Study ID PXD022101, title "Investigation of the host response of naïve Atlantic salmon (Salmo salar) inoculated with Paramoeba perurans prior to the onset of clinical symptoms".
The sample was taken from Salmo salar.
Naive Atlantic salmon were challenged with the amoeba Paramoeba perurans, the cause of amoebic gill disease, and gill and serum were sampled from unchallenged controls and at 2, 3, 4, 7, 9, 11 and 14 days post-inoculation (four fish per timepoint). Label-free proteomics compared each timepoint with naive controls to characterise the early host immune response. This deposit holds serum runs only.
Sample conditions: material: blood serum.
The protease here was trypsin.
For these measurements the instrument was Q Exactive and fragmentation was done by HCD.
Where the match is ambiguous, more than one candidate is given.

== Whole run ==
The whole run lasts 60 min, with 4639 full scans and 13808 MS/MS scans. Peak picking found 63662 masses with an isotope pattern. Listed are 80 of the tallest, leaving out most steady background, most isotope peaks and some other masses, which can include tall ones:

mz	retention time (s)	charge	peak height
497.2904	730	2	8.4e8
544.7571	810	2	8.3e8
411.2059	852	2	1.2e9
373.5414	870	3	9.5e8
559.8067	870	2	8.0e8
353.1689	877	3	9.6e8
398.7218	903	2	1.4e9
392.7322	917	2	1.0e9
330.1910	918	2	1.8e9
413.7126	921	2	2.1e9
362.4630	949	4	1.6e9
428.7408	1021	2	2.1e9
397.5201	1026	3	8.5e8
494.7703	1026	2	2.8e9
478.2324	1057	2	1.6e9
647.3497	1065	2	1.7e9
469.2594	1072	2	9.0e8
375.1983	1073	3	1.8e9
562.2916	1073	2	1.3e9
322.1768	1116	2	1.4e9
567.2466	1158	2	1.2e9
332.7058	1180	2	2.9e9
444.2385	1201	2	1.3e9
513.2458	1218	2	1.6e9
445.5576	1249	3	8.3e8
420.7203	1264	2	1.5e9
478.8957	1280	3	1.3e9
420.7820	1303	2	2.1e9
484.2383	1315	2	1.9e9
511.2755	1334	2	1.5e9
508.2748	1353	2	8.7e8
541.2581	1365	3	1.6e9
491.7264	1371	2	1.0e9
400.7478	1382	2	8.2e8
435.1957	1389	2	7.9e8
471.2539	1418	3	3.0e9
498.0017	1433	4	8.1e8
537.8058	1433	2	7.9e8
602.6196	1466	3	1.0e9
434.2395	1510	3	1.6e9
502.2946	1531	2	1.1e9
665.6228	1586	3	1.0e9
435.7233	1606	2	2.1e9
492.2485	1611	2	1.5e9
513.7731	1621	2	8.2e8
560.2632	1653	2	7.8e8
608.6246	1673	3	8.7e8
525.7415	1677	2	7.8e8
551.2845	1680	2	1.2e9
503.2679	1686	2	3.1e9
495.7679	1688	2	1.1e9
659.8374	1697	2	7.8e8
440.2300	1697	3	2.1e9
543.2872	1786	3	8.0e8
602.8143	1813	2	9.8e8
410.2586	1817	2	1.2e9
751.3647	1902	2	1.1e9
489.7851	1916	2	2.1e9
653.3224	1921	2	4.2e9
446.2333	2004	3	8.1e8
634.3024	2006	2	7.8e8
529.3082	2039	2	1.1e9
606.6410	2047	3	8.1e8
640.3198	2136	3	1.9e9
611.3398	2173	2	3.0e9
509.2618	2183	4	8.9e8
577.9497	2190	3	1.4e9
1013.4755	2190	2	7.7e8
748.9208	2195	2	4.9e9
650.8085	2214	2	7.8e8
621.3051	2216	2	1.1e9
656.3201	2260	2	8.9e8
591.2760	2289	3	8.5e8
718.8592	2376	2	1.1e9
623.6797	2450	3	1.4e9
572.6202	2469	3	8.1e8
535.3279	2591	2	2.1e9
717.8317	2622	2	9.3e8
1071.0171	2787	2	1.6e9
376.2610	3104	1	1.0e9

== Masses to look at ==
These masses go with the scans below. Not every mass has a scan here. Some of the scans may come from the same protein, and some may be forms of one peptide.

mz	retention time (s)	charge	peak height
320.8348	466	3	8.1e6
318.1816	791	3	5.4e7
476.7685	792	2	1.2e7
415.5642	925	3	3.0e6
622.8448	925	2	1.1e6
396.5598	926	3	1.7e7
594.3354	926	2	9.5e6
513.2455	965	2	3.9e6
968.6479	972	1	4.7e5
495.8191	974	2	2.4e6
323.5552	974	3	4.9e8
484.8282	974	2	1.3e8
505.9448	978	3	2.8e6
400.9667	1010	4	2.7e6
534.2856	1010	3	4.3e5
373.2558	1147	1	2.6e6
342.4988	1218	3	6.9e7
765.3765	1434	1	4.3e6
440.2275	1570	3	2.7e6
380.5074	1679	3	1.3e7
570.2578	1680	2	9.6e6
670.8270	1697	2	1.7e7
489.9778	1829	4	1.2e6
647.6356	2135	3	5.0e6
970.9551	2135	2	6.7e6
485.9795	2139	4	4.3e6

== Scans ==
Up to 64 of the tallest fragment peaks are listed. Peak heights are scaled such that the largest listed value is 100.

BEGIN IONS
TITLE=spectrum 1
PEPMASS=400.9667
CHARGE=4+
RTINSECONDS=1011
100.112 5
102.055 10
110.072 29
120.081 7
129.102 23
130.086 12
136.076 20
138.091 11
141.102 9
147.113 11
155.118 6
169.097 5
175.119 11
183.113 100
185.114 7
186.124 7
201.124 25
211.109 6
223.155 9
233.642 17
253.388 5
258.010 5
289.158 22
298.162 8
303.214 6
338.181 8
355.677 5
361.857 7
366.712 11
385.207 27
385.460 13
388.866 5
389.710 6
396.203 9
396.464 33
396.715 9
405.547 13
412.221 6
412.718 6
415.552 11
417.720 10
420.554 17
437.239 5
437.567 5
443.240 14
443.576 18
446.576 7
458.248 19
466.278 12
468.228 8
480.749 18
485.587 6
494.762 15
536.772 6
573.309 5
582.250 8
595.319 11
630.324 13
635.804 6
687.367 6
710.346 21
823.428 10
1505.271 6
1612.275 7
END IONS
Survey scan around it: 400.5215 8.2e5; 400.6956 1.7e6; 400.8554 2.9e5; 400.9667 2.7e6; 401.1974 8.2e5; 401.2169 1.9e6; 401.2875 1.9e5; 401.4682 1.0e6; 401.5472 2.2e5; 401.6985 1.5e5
Peak assignments: {"147.113": "y1 +K", "303.214": "y2 +R", "466.278": "y3 +Y", "233.642": "y3^2", "595.319": "y4 +E", "298.162": "y4^2", "710.346": "y5 +D", "355.677": "y5^2", "823.428": "y6 +I", "412.221": "y6^2", "480.749": "y7^2 +H", "573.309": "y8^2 +K[+57.0215]", "630.324": "y9^2 +N", "420.554": "y9^3", "458.248": "y10^3 +L", "389.710": "b6^2", "485.587": "b11^3", "129.102": "y1-18", "130.086": "y1-17", "289.158": "y4-18^2", "211.109": "b2-18", "494.762": "b8-18^2", "102.055": "a1", "201.124": "a2", "396.464": "parent-18^4", "396.715": "parent-17^4", "110.072": "immonium H", "136.076": "immonium Y"}
Matches: {"EVLNK[+57.0215]HIDEYRK": "85%"}

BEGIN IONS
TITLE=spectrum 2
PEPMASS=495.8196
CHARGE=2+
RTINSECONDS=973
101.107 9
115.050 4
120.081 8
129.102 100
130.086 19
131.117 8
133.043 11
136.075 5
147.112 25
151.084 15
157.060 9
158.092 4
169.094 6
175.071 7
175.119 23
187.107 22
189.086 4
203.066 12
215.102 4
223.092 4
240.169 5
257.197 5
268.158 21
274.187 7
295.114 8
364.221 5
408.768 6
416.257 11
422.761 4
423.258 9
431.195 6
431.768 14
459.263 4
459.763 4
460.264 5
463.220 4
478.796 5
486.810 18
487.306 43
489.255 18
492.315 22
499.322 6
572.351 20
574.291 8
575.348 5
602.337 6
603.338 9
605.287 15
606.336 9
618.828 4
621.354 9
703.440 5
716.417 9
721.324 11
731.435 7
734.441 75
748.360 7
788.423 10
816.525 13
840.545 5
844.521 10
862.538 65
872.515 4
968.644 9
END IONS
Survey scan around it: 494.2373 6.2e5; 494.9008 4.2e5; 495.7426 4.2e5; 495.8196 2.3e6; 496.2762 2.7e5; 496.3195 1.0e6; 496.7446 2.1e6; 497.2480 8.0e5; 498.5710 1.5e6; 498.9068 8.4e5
Peak assignments: no ion series assigned
Matches: no confident match

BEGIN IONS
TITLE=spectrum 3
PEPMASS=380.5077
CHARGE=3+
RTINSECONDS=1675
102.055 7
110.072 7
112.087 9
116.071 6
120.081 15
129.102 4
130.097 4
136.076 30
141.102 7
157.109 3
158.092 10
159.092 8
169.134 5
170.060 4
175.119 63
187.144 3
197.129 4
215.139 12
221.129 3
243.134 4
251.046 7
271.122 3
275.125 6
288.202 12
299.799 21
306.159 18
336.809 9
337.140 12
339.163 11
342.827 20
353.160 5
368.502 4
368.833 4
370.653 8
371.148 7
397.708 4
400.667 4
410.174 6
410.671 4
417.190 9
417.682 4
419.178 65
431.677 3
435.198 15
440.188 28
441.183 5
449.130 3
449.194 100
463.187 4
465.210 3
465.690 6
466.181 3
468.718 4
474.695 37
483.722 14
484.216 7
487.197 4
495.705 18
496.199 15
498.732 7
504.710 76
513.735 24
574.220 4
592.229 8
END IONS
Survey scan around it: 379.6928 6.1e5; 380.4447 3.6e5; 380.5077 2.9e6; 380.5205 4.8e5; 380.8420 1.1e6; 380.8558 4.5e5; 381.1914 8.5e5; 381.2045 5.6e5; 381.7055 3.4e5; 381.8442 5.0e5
Peak assignments: {"175.119": "y1 +R", "306.159": "y2 +M", "435.198": "y3 +E", "400.667": "y6^2 +VVE[+37.9469]", "449.194": "y7^2 +P", "299.799": "y7^3", "243.134": "b2 +IE", "157.109": "y1-18", "158.092": "y1-17", "417.190": "y3-18", "440.188": "y7-18^2", "504.710": "y8-18^2", "215.139": "a2", "169.134": "internal PV-28", "197.129": "internal PV", "463.187": "internal PVVE[+37.9469]", "592.229": "internal PVVE[+37.9469]E", "102.055": "immonium E", "112.087": "immonium R-17"}
Matches: {"IEPVVEEMR with a calcium ion in place of two protons (+37.947 Da); the site is not settled": "90%"}

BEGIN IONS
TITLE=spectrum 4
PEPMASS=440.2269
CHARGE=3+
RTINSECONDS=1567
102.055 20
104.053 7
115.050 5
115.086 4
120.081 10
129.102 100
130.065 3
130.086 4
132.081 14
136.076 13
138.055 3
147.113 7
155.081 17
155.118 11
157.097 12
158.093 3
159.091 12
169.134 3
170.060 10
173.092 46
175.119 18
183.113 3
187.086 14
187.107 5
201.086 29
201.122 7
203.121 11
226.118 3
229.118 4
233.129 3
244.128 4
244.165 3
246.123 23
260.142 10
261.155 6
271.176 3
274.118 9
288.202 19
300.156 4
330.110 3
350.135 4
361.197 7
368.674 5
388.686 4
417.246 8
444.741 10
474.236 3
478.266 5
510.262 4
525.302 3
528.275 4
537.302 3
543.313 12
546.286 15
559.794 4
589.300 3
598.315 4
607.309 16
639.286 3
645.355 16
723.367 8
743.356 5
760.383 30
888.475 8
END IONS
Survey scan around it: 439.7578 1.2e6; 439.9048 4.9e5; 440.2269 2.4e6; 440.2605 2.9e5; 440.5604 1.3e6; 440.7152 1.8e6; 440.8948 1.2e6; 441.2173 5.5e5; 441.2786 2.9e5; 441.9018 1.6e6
Peak assignments: {"175.119": "y1 +R", "288.202": "y2 +L", "417.246": "y3 +E", "546.286": "y4 +E", "645.355": "y5 +V", "760.383": "y6 +D", "888.475": "y7 +K", "444.741": "y7^2", "510.262": "y8^2 +M", "559.794": "y9^2 +V", "201.086": "b2 +AE", "300.156": "b3 +V", "158.093": "y1-17", "271.176": "y2-17", "528.275": "y4-18", "743.356": "y6-17", "173.092": "a2", "474.236": "internal VMKD", "102.055": "immonium E", "104.053": "immonium M"}
Matches: {"AEVMKDVEELR": "99%"}

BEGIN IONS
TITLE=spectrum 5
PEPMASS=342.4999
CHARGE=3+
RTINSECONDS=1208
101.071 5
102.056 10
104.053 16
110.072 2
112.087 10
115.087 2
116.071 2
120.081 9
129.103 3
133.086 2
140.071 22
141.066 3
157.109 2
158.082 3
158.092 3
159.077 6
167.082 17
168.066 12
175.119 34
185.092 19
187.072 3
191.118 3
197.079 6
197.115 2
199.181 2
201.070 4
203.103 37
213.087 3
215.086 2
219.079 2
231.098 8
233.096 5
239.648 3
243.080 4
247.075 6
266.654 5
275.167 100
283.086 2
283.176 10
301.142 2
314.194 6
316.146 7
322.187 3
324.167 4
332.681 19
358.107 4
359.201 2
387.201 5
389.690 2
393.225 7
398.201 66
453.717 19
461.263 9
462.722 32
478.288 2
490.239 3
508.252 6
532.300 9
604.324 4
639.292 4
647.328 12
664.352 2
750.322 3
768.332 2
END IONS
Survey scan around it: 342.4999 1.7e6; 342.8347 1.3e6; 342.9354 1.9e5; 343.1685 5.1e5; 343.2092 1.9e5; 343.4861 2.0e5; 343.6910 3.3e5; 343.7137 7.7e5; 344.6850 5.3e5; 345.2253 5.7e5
Peak assignments: no ion series assigned
Matches: not identified

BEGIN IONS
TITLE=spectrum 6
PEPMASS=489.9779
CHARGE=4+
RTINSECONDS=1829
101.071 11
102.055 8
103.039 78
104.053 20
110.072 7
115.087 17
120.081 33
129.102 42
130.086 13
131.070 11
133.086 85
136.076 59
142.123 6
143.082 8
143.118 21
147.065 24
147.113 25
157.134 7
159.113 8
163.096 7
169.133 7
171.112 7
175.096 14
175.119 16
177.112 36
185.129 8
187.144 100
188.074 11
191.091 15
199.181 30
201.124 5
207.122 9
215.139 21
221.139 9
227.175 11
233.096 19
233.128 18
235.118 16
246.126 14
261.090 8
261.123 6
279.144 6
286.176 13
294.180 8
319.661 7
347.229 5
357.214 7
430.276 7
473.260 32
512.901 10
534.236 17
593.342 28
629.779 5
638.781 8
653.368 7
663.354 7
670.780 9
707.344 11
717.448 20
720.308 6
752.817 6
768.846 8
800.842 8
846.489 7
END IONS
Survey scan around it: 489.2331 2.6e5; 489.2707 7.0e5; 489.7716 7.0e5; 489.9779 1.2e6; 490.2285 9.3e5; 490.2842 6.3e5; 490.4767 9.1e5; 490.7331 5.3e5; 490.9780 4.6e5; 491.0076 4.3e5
Peak assignments: {"147.113": "y1 +K", "294.180": "y2 +F", "720.308": "y5 +E[+21.9819]QM[+15.9949]", "800.842": "y12^2", "534.236": "y12^3", "215.139": "b2 +TL", "286.176": "b3 +A", "357.214": "b4 +A", "129.102": "y1-18", "130.086": "y1-17", "187.144": "a2", "101.071": "immonium Q", "102.055": "immonium E", "104.053": "immonium M", "120.081": "immonium F", "136.076": "immonium Y"}
Matches: {"TLAAPYAEEYKEQM[+15.9949]FK with a sodium ion in place of a proton (+21.982 Da) (unlocalised)": "40%"}

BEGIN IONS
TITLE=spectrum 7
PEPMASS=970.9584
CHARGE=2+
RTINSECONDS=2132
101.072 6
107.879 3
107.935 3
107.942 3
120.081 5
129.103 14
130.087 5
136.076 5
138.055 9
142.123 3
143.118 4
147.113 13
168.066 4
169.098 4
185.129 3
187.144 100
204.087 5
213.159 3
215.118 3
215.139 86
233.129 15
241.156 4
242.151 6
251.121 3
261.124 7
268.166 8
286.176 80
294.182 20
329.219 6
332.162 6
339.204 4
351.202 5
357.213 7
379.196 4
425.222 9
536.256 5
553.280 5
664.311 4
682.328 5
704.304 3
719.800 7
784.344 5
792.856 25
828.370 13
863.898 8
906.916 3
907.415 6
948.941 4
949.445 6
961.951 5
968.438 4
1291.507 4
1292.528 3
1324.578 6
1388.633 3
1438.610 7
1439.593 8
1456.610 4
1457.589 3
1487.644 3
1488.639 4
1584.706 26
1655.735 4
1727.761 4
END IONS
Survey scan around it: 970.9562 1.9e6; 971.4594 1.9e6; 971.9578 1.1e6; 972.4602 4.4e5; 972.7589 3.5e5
Peak assignments: {"147.113": "y1 +K", "294.182": "y2 +F", "425.222": "y3 +M", "553.280": "y4 +Q", "682.328": "y5 +E", "1324.578": "y10", "1487.644": "y11 +Y", "1584.706": "y12 +P", "792.856": "y12^2", "1655.735": "y13 +A", "828.370": "y13^2", "863.898": "y14^2 +A", "215.139": "b2 +TL", "286.176": "b3 +A", "357.213": "b4 +A", "968.438": "b9", "1388.633": "b12 +YKE", "129.103": "y1-18", "130.087": "y1-17", "536.256": "y4-17", "664.311": "y5-18", "784.344": "y12-17^2", "268.166": "b3-18", "339.204": "b4-18", "187.144": "a2", "329.219": "a4", "961.951": "parent-18^2", "169.098": "internal AP", "185.129": "internal LA", "233.129": "internal PY-28", "261.124": "internal PY", "332.162": "internal APY", "101.072": "immonium Q", "120.081": "immonium F", "136.076": "immonium Y", "1488.639": "y11 iso1"}
Matches: {"TLAAPYAEEYKEQMFK and a sodium ion in place of a proton (+21.982 Da), position not fixed by the fragments": "90%"}

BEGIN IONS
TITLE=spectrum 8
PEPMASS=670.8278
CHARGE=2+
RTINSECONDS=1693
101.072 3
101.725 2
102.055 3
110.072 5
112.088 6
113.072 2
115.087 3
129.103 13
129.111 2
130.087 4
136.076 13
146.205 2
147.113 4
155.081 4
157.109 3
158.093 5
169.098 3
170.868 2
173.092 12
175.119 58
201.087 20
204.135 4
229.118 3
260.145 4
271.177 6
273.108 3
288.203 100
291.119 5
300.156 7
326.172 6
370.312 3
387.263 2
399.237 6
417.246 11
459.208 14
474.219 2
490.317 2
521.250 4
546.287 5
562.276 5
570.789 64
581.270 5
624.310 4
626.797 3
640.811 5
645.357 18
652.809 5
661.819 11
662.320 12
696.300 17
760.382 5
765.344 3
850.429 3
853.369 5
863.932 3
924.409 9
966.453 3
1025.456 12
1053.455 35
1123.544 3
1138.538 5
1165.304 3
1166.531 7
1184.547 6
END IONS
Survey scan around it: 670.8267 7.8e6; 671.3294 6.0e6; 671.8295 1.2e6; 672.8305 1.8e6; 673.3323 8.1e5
Peak assignments: no ion series assigned
Matches: no reliable match

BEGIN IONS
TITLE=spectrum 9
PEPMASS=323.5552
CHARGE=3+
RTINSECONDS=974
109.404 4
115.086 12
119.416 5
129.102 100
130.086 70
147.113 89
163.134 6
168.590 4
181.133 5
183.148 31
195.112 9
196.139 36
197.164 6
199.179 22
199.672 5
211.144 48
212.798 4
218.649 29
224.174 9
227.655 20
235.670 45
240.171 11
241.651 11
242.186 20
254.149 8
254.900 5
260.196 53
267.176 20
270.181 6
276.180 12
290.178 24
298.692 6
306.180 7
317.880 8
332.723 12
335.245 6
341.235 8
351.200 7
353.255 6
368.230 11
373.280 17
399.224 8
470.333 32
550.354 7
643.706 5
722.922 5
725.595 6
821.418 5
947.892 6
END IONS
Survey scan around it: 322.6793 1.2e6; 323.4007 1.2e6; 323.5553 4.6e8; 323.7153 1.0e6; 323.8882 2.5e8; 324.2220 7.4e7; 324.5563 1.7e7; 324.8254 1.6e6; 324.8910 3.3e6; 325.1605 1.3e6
Peak assignments: {"147.113": "y1 +K", "260.196": "y2 +I", "373.280": "y3 +L", "470.333": "y4 +P", "235.670": "y4^2", "129.102": "b2^2 +KK", "298.692": "b5^2 +LEP", "130.086": "y1-17", "242.186": "y2-18", "240.171": "b2-17", "353.255": "b3-17", "241.651": "b4-17^2", "290.178": "b5-17^2", "317.880": "parent-17^3", "183.148": "internal PL-28", "211.144": "internal PL"}
Matches: {"KKLEPLIK": "99%"}

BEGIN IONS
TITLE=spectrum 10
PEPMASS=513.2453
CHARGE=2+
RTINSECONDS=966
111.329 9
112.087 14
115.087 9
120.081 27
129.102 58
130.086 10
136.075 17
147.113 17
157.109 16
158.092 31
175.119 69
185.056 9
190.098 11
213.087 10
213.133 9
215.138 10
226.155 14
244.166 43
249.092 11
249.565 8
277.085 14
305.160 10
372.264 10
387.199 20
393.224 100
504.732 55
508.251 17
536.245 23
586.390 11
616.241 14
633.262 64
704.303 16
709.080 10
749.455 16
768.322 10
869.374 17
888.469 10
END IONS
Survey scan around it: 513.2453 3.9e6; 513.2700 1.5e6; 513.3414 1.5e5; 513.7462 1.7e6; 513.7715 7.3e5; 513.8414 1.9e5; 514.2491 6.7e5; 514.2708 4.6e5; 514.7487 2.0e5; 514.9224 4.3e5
Peak assignments: {"175.119": "y1 +R", "393.224": "y3 +AF", "508.251": "y4 +D", "869.374": "y7 +TEM", "387.199": "b3 +RTE", "633.262": "b5 +MD", "704.303": "b6 +A", "157.109": "y1-18", "158.092": "y1-17", "305.160": "y2-17", "616.241": "b5-17", "504.732": "parent-17^2", "112.087": "immonium R-17", "120.081": "immonium F"}
Matches: {"RTEMDAFR": "99%"}

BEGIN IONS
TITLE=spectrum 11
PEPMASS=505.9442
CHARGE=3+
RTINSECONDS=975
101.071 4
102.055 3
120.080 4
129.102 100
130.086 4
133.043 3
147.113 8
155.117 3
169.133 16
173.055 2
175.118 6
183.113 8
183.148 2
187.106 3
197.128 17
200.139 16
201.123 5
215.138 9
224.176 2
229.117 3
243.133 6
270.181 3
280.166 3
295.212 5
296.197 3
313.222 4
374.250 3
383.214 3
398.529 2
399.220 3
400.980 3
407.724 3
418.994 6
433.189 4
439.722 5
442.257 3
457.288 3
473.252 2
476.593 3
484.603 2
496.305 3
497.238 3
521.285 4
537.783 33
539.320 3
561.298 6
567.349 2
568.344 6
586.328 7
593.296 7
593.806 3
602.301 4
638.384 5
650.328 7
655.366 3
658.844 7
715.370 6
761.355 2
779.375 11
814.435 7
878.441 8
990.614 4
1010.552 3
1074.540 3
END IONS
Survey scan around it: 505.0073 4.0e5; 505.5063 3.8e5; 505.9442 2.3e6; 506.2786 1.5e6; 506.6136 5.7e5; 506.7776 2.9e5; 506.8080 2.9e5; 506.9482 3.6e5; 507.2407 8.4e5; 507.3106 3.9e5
Peak assignments: {"147.113": "y1 +K", "374.250": "y3 +RA", "521.285": "y4 +M[+15.9949]", "650.328": "y5 +E", "779.375": "y6 +E", "878.441": "y7 +V", "439.722": "y7^2", "537.783": "y9^2 +PV", "602.301": "y10^2 +E", "658.844": "y11^2 +I", "200.139": "b2 +AK", "313.222": "b3 +I", "539.320": "b5 +EP", "638.384": "b6 +V", "129.102": "y1-18", "130.086": "y1-17", "201.123": "y2-17", "457.288": "y4-64", "586.328": "y5-64", "715.370": "y6-64", "761.355": "y6-18", "814.435": "y7-64", "407.724": "y7-64^2", "593.296": "y10-18^2", "183.113": "b2-17", "295.212": "b3-18", "296.197": "b3-17", "433.189": "internal EM[+15.9949]R", "102.055": "immonium E"}
Matches: {"AKIEPVVEEM[+15.9949]RAK": "99%"}

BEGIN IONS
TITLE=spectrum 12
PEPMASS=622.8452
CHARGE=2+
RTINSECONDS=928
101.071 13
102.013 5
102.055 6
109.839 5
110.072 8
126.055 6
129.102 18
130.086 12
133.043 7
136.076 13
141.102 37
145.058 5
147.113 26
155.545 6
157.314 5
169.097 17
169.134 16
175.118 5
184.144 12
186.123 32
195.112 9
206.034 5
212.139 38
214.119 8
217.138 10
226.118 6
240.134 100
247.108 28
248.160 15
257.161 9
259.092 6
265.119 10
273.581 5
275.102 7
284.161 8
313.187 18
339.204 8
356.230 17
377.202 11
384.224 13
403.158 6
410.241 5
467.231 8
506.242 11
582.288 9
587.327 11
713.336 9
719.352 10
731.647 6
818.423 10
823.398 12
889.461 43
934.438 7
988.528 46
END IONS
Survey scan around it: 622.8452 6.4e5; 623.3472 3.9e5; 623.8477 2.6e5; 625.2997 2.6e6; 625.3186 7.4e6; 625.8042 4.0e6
Peak assignments: {"147.113": "y1 +K", "248.160": "y2 +T", "377.202": "y3 +E", "506.242": "y4 +E", "719.352": "y6 +NV", "818.423": "y7 +V", "889.461": "y8 +A", "988.528": "y9 +V", "587.327": "y10^2 +K[+57.0215]", "257.161": "b2 +AK[+57.0215]", "356.230": "b3 +V", "129.102": "y1-18", "130.086": "y1-17", "240.134": "b2-17", "339.204": "b3-17", "410.241": "b4-17", "186.123": "internal VN-28", "214.119": "internal VN", "259.092": "internal EE", "313.187": "internal VNV", "384.224": "internal VAVN", "102.055": "immonium E"}
Matches: {"AK[+57.0215]VAVNVEETK": "85%"}

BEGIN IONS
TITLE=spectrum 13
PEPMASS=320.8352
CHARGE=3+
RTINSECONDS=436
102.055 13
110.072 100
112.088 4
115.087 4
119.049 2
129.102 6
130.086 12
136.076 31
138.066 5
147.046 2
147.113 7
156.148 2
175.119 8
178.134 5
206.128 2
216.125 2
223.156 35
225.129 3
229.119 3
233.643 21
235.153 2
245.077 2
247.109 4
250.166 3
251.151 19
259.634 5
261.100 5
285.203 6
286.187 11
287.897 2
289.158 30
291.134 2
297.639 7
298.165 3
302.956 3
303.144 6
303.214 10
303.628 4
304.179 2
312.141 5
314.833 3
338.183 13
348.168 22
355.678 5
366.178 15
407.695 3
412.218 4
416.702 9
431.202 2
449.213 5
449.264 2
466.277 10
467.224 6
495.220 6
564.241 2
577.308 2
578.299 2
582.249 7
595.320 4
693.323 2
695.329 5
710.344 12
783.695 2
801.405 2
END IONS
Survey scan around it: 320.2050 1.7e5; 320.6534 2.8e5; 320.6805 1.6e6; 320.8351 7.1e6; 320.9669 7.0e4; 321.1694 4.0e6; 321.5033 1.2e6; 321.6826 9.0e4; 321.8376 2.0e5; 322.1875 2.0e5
Against scan 1, this peptide measures about 640.35 Da lighter. The peaks in common include that scan's y2, y3, y3^2, y4, y4^2, y5, y5^2 and y6^2.
Peak assignments: {"147.113": "y1 +K", "303.214": "y2 +R", "466.277": "y3 +Y", "233.643": "y3^2", "595.320": "y4 +E", "298.165": "y4^2", "710.344": "y5 +D", "355.678": "y5^2", "412.218": "y6^2 +I", "251.151": "b2 +HI", "366.178": "b3 +D", "495.220": "b4 +E", "407.695": "b6^2 +YR", "129.102": "y1-18", "130.086": "y1-17", "285.203": "y2-18", "286.187": "y2-17", "225.129": "y3-17^2", "577.308": "y4-18", "578.299": "y4-17", "289.158": "y4-18^2", "693.323": "y5-17", "348.168": "b3-18", "223.156": "a2", "338.183": "a3", "467.224": "a4", "314.833": "parent-18^3", "229.119": "internal ID", "245.077": "internal DE", "431.202": "internal EYR-18", "449.213": "internal EYR", "564.241": "internal DEYR", "102.055": "immonium E", "110.072": "immonium H", "112.088": "immonium R-17", "136.076": "immonium Y"}
Matches: {"HIDEYRK": "99%"}

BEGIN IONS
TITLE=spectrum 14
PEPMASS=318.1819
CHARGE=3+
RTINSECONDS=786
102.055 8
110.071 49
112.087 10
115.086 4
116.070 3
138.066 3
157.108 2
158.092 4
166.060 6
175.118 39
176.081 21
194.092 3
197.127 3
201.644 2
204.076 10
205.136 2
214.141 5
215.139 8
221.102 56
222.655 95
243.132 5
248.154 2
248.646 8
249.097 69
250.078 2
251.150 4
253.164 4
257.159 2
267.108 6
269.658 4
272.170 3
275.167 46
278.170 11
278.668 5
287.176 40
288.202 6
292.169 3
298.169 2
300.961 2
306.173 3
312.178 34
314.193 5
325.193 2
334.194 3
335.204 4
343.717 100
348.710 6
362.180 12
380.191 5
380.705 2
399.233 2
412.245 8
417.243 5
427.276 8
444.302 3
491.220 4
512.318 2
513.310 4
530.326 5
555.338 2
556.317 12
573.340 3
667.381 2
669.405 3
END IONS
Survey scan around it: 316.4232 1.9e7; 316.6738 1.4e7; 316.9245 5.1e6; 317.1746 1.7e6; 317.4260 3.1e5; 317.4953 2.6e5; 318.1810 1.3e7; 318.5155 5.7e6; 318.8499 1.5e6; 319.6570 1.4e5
Peak assignments: {"175.118": "y1 +R", "444.302": "y3 +LR", "222.655": "y3^2", "573.340": "y4 +E", "287.176": "y4^2", "343.717": "y5^2 +I", "412.245": "y6^2 +H", "275.167": "y6^3", "267.108": "b2 +EH", "380.191": "b3 +I", "157.108": "y1-18", "158.092": "y1-17", "314.193": "y2-17", "427.276": "y3-17", "214.141": "y3-17^2", "555.338": "y4-18", "556.317": "y4-17", "278.170": "y4-18^2", "669.405": "y5-17", "335.204": "y5-17^2", "249.097": "b2-18", "362.180": "b3-18", "491.220": "b4-18", "380.705": "b6-18^2", "102.055": "a1", "312.178": "parent-18^3", "215.139": "internal IE-28", "243.132": "internal IE", "251.150": "internal HI", "399.233": "internal ELR", "512.318": "internal IELR", "110.071": "immonium H", "112.087": "immonium R-17"}
Matches: {"EHIELRR": "99%"}

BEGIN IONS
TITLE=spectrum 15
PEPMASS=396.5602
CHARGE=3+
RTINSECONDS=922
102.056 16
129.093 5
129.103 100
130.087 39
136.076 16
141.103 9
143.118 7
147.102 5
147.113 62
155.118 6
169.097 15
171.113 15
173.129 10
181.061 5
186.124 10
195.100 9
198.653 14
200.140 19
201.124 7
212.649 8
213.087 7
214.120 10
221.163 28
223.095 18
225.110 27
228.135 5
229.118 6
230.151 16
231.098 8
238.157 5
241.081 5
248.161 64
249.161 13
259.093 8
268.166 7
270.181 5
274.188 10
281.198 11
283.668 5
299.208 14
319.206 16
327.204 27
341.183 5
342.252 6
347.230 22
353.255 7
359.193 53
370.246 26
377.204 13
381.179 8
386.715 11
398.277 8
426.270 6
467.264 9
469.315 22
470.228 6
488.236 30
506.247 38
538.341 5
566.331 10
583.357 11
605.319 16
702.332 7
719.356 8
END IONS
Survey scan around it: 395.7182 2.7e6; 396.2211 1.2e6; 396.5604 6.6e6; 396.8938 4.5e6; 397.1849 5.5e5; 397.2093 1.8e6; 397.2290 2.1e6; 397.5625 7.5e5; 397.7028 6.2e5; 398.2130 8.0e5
Relative to scan 12, this peptide measures about 57.02 Da lighter. The peaks in common include scan 12's y1, y2, y3, y4 and y6. Moved by the same mass: scan 12's b2 to 200.140, b3 to 299.208.
Peak assignments: {"147.113": "y1 +K", "248.161": "y2 +T", "377.204": "y3 +E", "506.247": "y4 +E", "605.319": "y5 +V", "719.356": "y6 +N", "200.140": "b2 +AK", "299.208": "b3 +V", "370.246": "b4 +A", "469.315": "b5 +V", "583.357": "b6 +N", "129.103": "y1-18", "130.087": "y1-17", "230.151": "y2-18", "359.193": "y3-18", "488.236": "y4-18", "702.332": "y6-17", "281.198": "b3-18", "141.103": "b3-18^2", "566.331": "b6-17", "283.668": "b6-17^2", "342.252": "a4", "143.118": "internal VA-28", "171.113": "internal VA", "186.124": "internal VN-28", "201.124": "internal VE-28", "213.087": "internal ET-18", "214.120": "internal VN", "229.118": "internal VE", "231.098": "internal ET", "241.081": "internal EE-18", "259.093": "internal EE", "270.181": "internal VAV", "398.277": "internal KVAV", "102.056": "immonium E"}
Matches: {"AKVAVNVEETK": "99%"}

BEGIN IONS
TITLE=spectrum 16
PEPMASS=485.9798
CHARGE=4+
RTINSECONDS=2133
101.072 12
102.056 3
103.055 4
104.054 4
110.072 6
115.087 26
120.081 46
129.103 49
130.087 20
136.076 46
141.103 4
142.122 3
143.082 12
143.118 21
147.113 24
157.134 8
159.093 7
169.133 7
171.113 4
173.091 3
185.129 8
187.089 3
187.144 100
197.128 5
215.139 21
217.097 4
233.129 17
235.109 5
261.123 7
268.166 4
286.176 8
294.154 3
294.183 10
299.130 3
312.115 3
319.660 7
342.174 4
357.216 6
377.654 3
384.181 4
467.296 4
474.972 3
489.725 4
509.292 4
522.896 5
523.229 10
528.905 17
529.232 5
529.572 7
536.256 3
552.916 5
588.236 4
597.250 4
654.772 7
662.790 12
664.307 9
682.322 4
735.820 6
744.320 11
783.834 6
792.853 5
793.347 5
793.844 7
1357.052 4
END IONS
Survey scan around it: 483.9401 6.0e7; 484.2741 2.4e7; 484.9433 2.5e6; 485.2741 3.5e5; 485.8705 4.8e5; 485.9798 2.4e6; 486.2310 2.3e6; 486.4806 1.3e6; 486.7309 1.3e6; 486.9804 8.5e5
The same neutral mass as scan 7, in a different charge state and at about the same time. A modification may sit on another residue here, which would move the fragments between the two sites. Shared peaks include scan 7's b2, b3, b4, y1, y2, y5 and y12^2.
Peak assignments: {"147.113": "y1 +K", "294.183": "y2 +F", "682.322": "y5 +EQM", "662.790": "y10^2", "744.320": "y11^2 +Y", "792.853": "y12^2 +P", "528.905": "y12^3", "215.139": "b2 +TL", "286.176": "b3 +A", "357.216": "b4 +A", "129.103": "y1-18", "130.087": "y1-17", "536.256": "y4-17", "664.307": "y5-18", "735.820": "y11-17^2", "197.128": "b2-18", "268.166": "b3-18", "187.144": "a2", "115.087": "internal AA-28", "143.082": "internal AA", "157.134": "internal LA-28", "185.129": "internal LA", "233.129": "internal PY-28", "235.109": "internal YA", "261.123": "internal PY", "101.072": "immonium Q", "102.056": "immonium E", "104.054": "immonium M", "120.081": "immonium F", "136.076": "immonium Y"}
Matches: {"TLAAPYAEEYKEQMFK with a sodium ion in place of a proton (+21.982 Da); the site is not settled": "90%"}

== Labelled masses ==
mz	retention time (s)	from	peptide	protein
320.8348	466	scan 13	HIDEYRK	Apolipoprotein A-I isoform X1 (A0A1S3NQ06)
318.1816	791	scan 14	EHIELRR	Apolipoprotein A-I isoform X1 (A0A1S3NQ06)
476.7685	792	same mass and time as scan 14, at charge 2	EHIELRR	Apolipoprotein A-I isoform X1 (A0A1S3NQ06)
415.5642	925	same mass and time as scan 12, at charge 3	AK[+57.0215]VAVNVEETK	Apolipoprotein A-I isoform X1 (A0A1S3NQ06)
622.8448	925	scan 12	AK[+57.0215]VAVNVEETK	Apolipoprotein A-I isoform X1 (A0A1S3NQ06)
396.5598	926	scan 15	AKVAVNVEETK	Apolipoprotein A-I isoform X1 (A0A1S3NQ06)
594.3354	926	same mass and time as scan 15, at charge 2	AKVAVNVEETK	Apolipoprotein A-I isoform X1 (A0A1S3NQ06)
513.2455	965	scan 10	RTEMDAFR	Apolipoprotein A-I isoform X1 (A0A1S3NQ06)
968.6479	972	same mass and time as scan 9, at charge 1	KKLEPLIK	Apolipoprotein A-I isoform X1 (A0A1S3NQ06)
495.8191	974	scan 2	unknown	-
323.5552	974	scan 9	KKLEPLIK	Apolipoprotein A-I isoform X1 (A0A1S3NQ06)
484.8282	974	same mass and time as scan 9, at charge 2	KKLEPLIK	Apolipoprotein A-I isoform X1 (A0A1S3NQ06)
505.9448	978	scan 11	AKIEPVVEEM[+15.9949]RAK	Apolipoprotein A-I isoform X1 (A0A1S3NQ06)
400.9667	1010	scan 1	EVLNK[+57.0215]HIDEYRK	Apolipoprotein A-I isoform X1 (A0A1S3NQ06)
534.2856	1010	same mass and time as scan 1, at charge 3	EVLNK[+57.0215]HIDEYRK	Apolipoprotein A-I isoform X1 (A0A1S3NQ06)
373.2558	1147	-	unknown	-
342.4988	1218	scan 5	unknown	-
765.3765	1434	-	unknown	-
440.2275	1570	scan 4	AEVMKDVEELR	Apolipoprotein A-I isoform X1 (A0A1S3NQ06)
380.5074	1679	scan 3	IEPVVEEMR + a calcium ion in place of two protons (+37.947 Da) (site open)	Apolipoprotein A-I isoform X1 (A0A1S3NQ06)
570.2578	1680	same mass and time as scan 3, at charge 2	IEPVVEEMR with a calcium ion in place of two protons (+37.947 Da) (unlocalised)	Apolipoprotein A-I isoform X1 (A0A1S3NQ06)
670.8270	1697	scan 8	unknown	-
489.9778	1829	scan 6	TLAAPYAEEYKEQM[+15.9949]FK and a sodium ion in place of a proton (+21.982 Da), position not fixed by the fragments (only a guess)	Apolipoprotein A-I isoform X1 (A0A1S3NQ06), if the peptide is right
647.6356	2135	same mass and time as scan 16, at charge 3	TLAAPYAEEYKEQMFK and a sodium ion in place of a proton (+21.982 Da), position not fixed by the fragments	Apolipoprotein A-I isoform X1 (A0A1S3NQ06)
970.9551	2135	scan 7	TLAAPYAEEYKEQMFK, carrying a sodium ion in place of a proton (+21.982 Da) at an undetermined site	Apolipoprotein A-I isoform X1 (A0A1S3NQ06)
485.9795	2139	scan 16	TLAAPYAEEYKEQMFK and a sodium ion in place of a proton (+21.982 Da), position not fixed by the fragments	Apolipoprotein A-I isoform X1 (A0A1S3NQ06)

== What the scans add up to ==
- Scans 1, 3, 4, 7, 9, 10, 11, 12, 13, 14, 15 and 16: 10 peptides of Apolipoprotein A-I isoform X1 (LOC100136573, A0A1S3NQ06). These scans cover residues 104-114, 126-180 and 203-218 of its 262 residues. Scan 6 may belong here too.